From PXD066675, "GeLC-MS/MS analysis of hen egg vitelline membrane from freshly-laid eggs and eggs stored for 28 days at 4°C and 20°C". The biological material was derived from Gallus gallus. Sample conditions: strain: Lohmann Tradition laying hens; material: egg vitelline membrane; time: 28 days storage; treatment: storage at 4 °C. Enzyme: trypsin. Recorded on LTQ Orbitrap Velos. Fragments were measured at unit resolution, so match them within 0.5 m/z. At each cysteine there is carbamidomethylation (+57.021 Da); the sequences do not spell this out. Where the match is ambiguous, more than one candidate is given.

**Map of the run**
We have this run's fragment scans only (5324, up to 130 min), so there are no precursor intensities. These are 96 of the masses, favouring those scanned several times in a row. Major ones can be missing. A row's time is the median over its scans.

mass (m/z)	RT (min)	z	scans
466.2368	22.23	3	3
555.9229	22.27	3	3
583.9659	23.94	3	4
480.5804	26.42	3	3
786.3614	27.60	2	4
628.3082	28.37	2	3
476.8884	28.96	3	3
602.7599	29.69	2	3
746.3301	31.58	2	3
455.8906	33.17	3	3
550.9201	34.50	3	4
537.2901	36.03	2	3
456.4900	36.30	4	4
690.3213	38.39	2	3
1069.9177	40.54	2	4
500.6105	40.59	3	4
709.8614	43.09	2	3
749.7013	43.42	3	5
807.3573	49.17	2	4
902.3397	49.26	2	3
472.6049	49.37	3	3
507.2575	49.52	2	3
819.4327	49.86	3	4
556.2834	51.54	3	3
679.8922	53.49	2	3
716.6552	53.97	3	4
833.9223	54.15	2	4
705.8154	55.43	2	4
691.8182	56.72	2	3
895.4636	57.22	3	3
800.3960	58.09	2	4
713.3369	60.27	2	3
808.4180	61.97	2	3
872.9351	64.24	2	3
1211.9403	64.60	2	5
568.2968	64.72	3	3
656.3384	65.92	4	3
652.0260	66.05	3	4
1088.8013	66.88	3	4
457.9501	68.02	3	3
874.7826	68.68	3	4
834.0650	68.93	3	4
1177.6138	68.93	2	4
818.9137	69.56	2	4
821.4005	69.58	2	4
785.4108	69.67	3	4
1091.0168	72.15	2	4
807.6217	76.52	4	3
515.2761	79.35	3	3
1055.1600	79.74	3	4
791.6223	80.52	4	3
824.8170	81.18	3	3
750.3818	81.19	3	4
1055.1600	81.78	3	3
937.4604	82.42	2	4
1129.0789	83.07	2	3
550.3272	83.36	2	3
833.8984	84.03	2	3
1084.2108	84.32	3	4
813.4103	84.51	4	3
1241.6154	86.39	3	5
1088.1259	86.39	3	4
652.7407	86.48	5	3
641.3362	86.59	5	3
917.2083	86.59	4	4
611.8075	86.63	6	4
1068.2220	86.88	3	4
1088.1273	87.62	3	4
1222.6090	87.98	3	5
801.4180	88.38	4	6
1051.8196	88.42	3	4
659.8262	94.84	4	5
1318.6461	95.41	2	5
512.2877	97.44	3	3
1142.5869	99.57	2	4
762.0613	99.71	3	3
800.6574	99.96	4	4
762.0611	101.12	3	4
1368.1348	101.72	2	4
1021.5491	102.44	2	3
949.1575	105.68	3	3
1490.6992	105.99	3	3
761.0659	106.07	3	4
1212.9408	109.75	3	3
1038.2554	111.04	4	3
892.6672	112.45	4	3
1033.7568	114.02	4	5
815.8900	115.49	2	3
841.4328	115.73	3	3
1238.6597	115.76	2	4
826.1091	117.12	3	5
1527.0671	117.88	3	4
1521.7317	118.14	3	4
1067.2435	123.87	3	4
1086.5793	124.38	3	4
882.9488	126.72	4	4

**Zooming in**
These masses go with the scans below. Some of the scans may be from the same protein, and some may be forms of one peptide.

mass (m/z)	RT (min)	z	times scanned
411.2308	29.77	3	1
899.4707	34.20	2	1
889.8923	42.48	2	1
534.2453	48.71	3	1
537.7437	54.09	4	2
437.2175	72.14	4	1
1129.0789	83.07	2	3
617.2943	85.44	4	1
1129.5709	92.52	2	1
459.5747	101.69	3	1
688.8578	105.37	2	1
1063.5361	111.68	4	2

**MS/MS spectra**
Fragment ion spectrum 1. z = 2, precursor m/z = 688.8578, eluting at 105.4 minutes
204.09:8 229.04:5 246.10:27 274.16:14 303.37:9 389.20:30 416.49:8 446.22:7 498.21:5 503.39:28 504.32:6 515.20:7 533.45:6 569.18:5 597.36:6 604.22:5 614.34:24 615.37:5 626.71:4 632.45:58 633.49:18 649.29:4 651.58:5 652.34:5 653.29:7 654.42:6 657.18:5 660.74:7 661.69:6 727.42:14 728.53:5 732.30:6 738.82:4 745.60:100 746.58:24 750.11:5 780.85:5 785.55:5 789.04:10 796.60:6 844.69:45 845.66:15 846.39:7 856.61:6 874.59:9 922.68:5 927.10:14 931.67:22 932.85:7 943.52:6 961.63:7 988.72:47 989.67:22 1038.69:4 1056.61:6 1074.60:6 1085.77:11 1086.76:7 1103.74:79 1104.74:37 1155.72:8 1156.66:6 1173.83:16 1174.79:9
Match: CLDGSVIESLVGK
Match probability: 99%
Annotated peaks: y2 204.09 | y3 303.37 | y4 416.49 | y5 503.39 | y7 745.60 | y8 844.69 | y9 931.67 | y10 988.72 | y11 1103.74 | b2 274.16 | b3 389.20 | b4 446.22 | b5 533.45 | b8 874.59 | b9 961.63 | b10 1074.60 | b11 1173.83 | y11-H2O 1085.77 | b5-H2O 515.20 | b6-H2O 614.34 | b7-H2O 727.42 | b8-H2O 856.61 | b9-H2O 943.52 | b10-H2O 1056.61 | b11-H2O 1155.72 | a2 246.10 | y6 or b6 632.45 | y5 13C 504.32 | b6-H2O 13C 615.37 | y7 13C 746.58 | y8 13C 845.66 | y9 13C 932.85 | y10 13C 989.67 | y11 13C 1104.74 | b11-H2O 13C 1156.66 | b11 13C 1174.79

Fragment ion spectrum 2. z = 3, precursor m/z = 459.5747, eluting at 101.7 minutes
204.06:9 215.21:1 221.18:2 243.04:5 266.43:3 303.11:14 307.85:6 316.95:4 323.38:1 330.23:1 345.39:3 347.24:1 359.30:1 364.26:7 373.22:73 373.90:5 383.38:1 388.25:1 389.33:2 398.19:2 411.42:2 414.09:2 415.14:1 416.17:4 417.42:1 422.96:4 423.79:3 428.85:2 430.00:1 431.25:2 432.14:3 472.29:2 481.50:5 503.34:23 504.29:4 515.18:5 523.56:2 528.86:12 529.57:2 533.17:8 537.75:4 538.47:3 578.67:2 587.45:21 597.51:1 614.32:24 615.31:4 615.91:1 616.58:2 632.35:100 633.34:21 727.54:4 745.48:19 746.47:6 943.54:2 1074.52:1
The same neutral mass as scan 1, in a different charge state, but 4 min earlier. The peaks in common include scan 1's b5, b10, y2, y3, y4 and y5.
Match: CLDGSVIESLVGK
Match probability: 99%
Annotated peaks: y2 204.06 | y3 303.11 | y4 416.17 | y5 503.34 | y8 2+ 422.96 | b5 533.17 | b9 2+ 481.50 | b10 1074.52 | b10 2+ 537.75 | b11 2+ 587.45 | b5-H2O 515.18 | b10-H2O 2+ 528.86 | y7 2+ or b7 2+ 373.22 | b6-H2O or y6-H2O 614.32 | y6 or b6 632.35 | y7 or b7 745.48 | y5 13C 504.29

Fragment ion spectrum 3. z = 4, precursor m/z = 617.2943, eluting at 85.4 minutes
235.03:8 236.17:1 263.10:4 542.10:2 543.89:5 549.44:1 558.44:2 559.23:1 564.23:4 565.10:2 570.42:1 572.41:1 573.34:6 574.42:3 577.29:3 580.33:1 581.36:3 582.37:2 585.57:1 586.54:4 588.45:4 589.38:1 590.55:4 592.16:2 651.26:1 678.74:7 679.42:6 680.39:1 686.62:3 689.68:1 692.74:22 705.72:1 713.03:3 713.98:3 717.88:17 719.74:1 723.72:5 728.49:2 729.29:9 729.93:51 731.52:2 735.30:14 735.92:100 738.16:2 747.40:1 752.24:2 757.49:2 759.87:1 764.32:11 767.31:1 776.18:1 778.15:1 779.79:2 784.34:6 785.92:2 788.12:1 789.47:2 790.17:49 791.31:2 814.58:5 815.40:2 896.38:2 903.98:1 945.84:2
Match: VYEGKVYTGLCNWYEKWDR
Match probability: 99%
Annotated peaks: y6 896.38 | y9 2+ 678.74 | y10 2+ 735.30 | y11 2+ 764.32 | y12 2+ 814.58 | y18 3+ 790.17 | b2 263.10 | b5 577.29 | b12 2+ or y16 3+ 692.74

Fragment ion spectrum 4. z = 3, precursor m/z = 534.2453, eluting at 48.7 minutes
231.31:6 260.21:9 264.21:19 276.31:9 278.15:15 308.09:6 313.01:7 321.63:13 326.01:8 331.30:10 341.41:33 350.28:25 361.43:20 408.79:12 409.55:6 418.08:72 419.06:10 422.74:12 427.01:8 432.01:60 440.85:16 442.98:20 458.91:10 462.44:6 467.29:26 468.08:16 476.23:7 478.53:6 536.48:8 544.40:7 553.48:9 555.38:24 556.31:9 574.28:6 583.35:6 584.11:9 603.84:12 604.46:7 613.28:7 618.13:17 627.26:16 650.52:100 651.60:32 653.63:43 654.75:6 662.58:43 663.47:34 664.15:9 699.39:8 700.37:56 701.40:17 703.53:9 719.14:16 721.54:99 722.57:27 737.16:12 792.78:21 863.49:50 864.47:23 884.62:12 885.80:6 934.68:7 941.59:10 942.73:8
Match: QFCHSGYAN[+0.9840]GFALK
Match probability: 90%
Annotated peaks: y2 260.21 | y3 331.30 | y6 650.52 | y7 721.54 | y7 2+ 361.43 | y8 884.62 | y8 2+ 442.98 | y9 941.59 | y11 2+ 583.35 | y13 2+ 737.16 | b2 276.31 | b7 2+ 440.85 | b8 2+ 476.23 | y11-H2O 2+ 574.28 | b3-H2O 418.08 | b6-H2O 699.39 | b8-H2O 2+ 467.29 | b3-H2O 13C 419.06 | y6 13C 651.60 | y7 13C 722.57 | y8 13C 885.80 | y9 13C 942.73

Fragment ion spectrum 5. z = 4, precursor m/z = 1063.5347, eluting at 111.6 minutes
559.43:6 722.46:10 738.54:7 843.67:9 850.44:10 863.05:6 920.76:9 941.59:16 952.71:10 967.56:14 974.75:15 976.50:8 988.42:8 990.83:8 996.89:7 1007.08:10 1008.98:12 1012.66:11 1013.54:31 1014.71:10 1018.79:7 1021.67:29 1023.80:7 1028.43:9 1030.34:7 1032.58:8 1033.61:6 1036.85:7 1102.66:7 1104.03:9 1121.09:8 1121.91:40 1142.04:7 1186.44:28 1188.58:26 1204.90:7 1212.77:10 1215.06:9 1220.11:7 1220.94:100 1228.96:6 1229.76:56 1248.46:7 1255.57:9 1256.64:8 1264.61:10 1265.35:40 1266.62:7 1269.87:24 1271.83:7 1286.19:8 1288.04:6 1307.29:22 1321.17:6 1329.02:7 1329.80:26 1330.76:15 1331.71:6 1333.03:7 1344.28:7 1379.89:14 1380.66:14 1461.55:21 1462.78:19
Match: GFQIM[+15.9949]PHVQYIYTEASESLCGVKLEVNKYQYLITGR
Match probability: 98%
Annotated peaks: y5 559.43 | y6 722.46 | y7 850.44 | y8 1013.54 | y19 2+ 1121.09 | y22 3+ 843.67 | y24 2+ 1379.89 | y25 2+ 1461.55 | y25 3+ 974.75 | b20 2+ 1186.44 | y33 3+ or b33 3+ 1307.29 | y8 13C 1014.71

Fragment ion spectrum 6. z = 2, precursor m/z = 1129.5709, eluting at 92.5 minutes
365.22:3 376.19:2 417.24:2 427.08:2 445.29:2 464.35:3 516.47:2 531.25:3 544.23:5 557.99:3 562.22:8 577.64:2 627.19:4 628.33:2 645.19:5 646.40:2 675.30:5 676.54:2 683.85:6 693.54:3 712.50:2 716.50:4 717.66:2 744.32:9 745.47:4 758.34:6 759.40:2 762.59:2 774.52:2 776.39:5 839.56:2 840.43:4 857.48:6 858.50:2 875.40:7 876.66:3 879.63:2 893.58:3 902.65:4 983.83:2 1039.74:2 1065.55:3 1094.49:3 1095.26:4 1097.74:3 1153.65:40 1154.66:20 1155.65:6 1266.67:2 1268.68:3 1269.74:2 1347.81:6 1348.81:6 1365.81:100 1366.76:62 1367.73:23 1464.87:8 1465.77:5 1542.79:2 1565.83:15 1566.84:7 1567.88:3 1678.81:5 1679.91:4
Match: EYTSVITVPN[+0.9840]GGHWGKWGIR
Match probability: 90%
Annotated peaks: y4 531.25 | y6 716.50 | y7 902.65 | y8 1039.74 | y10 1153.65 | y11 1268.68 | y12 1365.81 | y13 1464.87 | y14 1565.83 | y15 1678.81 | b6 693.54 | b8 893.58 | b14 1542.79 | y12-H2O 1347.81 | b3-H2O 376.19 | b5-H2O 562.22 | b7-H2O 776.39 | b8-H2O 875.40 | y6 13C 717.66 | y10 13C 1154.66 | y11 13C 1269.74 | y12 13C 1366.76 | y13 13C 1465.77 | y14 13C 1566.84 | y15 13C 1679.91

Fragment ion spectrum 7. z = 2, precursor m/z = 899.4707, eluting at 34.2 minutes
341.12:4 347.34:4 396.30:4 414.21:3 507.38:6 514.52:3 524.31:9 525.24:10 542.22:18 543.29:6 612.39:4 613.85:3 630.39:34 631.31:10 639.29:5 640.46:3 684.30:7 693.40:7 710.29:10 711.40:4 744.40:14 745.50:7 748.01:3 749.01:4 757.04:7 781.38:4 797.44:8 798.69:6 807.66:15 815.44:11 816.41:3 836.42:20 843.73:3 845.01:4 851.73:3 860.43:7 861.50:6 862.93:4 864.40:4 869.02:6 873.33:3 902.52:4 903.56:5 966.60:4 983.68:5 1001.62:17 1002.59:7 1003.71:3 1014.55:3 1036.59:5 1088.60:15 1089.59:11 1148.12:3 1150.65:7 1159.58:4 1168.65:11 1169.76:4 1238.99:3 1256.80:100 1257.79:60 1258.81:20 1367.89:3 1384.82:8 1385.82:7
Match: ALTQQPASVSANPGETVK
Match probability: 99%
Annotated peaks: y3 347.34 | y6 630.39 | y7 744.40 | y8 815.44 | y9 902.52 | y10 1001.62 | y11 1088.60 | y12 1159.58 | y13 1256.80 | y14 1384.82 | y15 2+ 757.04 | y16 2+ 807.66 | b4 414.21 | b5 542.22 | b6 639.29 | b7 710.29 | b12 1168.65 | y6-H2O 612.39 | b4-H2O 396.30 | b5-H2O 524.31 | b5-NH3 525.24 | b7-NH3 693.40 | b10-NH3 966.60 | b11-H2O 1036.59 | b12-H2O 1150.65 | b5 13C 543.29 | y6 13C 631.31 | b6 13C 640.46 | b7 13C 711.40 | y7 13C 745.50 | y8 13C 816.41 | y10 13C 1002.59 | y11 13C 1089.59 | b12 13C 1169.76 | y13 13C 1257.79 | y14 13C 1385.82

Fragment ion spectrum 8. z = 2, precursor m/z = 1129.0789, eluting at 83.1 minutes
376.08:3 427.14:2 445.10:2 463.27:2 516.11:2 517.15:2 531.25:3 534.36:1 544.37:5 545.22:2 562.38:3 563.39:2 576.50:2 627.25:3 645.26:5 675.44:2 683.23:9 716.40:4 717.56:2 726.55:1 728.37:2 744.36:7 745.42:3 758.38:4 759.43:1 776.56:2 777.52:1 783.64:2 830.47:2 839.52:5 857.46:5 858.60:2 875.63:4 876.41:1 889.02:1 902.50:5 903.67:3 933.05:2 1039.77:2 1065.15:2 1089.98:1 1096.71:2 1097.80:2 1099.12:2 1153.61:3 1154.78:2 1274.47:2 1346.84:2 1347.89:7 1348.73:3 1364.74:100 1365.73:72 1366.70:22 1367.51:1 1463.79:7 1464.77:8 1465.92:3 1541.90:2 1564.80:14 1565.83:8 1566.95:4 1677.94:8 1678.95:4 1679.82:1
Against scan 6, this peptide measures about 0.98 Da lighter. Shared peaks include that scan's y4, y6, y7 and y10.
Match: EYTSVITVPNGGHWGKWGIR
Match probability: 99%
Annotated peaks: y4 531.25 | y6 716.40 | y7 902.50 | y10 1153.61 | y12 1364.74 | y12 2+ 683.23 | y13 1463.79 | y14 1564.80 | y15 1677.94 | y15 2+ 839.52 | b3-H2O 376.08 | b5-H2O 562.38 | b5-H2O 13C 563.39 | y6 13C 717.56 | y7 13C 903.67 | y10 13C 1154.78 | y12 13C 1365.73 | y14 13C 1565.83 | y15 13C 1678.95

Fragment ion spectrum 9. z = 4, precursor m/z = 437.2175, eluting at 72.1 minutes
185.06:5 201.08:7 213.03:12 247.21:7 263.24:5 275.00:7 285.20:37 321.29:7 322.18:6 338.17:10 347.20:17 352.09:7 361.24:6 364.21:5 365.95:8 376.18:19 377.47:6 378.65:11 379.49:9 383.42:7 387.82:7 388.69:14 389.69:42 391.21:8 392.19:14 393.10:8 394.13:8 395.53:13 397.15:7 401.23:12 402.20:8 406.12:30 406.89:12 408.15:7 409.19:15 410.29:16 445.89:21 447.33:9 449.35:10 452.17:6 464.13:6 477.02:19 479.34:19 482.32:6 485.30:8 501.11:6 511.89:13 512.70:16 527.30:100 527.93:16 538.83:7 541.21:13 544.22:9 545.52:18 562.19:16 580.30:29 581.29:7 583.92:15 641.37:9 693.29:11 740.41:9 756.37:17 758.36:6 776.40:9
Against scan 6, this peptide measures about 512.29 Da lighter. Shared peaks include that scan's b6. Shifted by that mass: that scan's y8 to 527.30 (y4 here), y10 to 641.37 (y6 here), y11 to 756.37 (y7 here).
Match: EYTSVITVPN[+0.9840]GGHWGK
Match probability: 90%
Annotated peaks: y4 527.30 | y6 641.37 | y7 756.37 | y8 3+ 285.20 | y9 2+ 477.02 | y11 2+ 583.92 | y11 3+ 389.69 | b3 394.13 | b5 580.30 | b6 693.29 | b8 2+ 447.33 | b3-H2O 376.18 | b5-H2O 562.19 | b7-H2O 776.40 | b5 13C 581.29

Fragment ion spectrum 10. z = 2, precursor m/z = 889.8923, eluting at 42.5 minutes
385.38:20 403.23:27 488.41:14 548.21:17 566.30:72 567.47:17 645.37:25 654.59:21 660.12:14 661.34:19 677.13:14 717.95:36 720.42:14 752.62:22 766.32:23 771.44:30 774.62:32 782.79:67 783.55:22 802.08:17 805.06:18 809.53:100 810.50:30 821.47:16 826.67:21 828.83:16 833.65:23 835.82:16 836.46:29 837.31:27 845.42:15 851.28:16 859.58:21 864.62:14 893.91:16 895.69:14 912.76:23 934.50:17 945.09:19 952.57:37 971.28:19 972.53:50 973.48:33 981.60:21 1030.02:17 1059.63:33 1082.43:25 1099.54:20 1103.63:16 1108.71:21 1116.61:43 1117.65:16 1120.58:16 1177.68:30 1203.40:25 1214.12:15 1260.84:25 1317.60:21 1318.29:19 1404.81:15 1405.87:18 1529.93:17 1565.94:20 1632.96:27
Match: ITCSGGSGSYGW[+15.9949]FQQK
Match probability: 50%
Annotated peaks: y3 403.23 | y5 752.62 | y6 809.53 | y7 972.53 | y8 1059.63 | y9 1116.61 | y11 1260.84 | y12 1317.60 | y13 1404.81 | y14 2+ 782.79 | y15 2+ 833.65 | b8 720.42 | b15 1632.96 | y3-H2O 385.38 | y9-NH3 1099.54 | b7-H2O 645.37 | b10-H2O 952.57 | y6 13C 810.50 | y7 13C 973.48 | y9 13C 1117.65

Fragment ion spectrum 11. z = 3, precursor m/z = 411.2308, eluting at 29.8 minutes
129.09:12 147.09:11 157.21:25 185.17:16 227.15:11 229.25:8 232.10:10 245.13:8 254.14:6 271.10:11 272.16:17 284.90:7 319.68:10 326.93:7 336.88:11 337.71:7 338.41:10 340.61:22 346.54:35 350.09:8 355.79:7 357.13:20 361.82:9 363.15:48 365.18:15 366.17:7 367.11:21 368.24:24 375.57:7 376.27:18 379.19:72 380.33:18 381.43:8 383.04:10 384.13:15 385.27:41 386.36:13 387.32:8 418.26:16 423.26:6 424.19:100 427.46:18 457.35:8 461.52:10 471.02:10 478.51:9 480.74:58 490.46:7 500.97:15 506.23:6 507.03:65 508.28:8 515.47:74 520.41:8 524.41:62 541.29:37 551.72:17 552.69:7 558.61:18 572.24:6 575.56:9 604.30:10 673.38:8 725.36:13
Match: ALKVEPSQFGR
Match probability: 99%
Annotated peaks: y2 232.10 | y3 379.19 | y4 507.03 | y4 2+ 254.14 | y6 2+ 346.54 | y9 2+ 524.41 | b2 185.17 | b5 541.29 | b5 2+ 271.10 | b6 2+ 319.68 | b7 725.36 | b7 2+ 363.15 | b8 2+ 427.46 | b9 2+ 500.97 | b10-H2O 2+ 520.41 | y3 13C 380.33

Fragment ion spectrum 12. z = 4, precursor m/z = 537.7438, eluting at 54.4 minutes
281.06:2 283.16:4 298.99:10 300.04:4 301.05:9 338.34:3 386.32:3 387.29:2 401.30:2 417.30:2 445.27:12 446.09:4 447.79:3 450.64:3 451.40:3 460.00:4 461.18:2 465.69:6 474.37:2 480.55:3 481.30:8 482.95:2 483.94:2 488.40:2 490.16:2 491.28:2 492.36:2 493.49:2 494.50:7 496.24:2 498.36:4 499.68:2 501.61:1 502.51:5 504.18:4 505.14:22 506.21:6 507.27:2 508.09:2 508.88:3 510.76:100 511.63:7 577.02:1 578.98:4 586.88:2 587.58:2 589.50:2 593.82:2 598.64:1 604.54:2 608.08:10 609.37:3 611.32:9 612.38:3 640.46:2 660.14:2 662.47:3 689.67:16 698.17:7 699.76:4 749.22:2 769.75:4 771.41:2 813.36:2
Match: HYACIQRVEGYCSWYR
Match probability: 98%
Annotated peaks: y4 611.32 | y5 771.41 | b2 301.05 | b10 2+ 608.08 | b11 2+ 689.67 | y4 13C 612.38

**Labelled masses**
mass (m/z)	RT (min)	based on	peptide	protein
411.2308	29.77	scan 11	ALKVEPSQFGR	VMO1
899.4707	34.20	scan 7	ALTQQPASVSANPGETVK	Ig-like domain-containing protein (A0A8V0ZZH6)
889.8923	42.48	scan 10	ITCSGGSGSYGW[+15.9949]FQQK (only a guess)	Ig-like domain-containing protein (A0A8V0ZZH6), if the peptide is right
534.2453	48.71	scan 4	QFCHSGYAN[+0.9840]GFALK	VMO1
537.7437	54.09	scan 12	HYACIQRVEGYCSWYR	TIMP3
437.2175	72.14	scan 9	EYTSVITVPN[+0.9840]GGHWGK	VMO1
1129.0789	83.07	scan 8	EYTSVITVPNGGHWGKWGIR	VMO1
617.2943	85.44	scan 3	VYEGKVYTGLCNWYEKWDR	TIMP3
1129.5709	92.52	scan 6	EYTSVITVPN[+0.9840]GGHWGKWGIR	VMO1
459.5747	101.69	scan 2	CLDGSVIESLVGK	VMO1
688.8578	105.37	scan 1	CLDGSVIESLVGK	VMO1
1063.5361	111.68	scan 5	GFQIM[+15.9949]PHVQYIYTEASESLCGVKLEVNKYQYLITGR	TIMP3

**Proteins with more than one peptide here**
- Scans 1, 2, 4, 6, 8, 9 and 11: 5 peptides of Vitelline membrane outer layer protein 1 (VMO1, P41366). These scans cover residues 24-65 and 77-89 of its 183 residues.
- Scans 3, 5 and 12: 3 peptides of Metalloproteinase inhibitor 3 (TIMP3, P26652). These scans cover residues 73-127 and 182-197 of its 212 residues.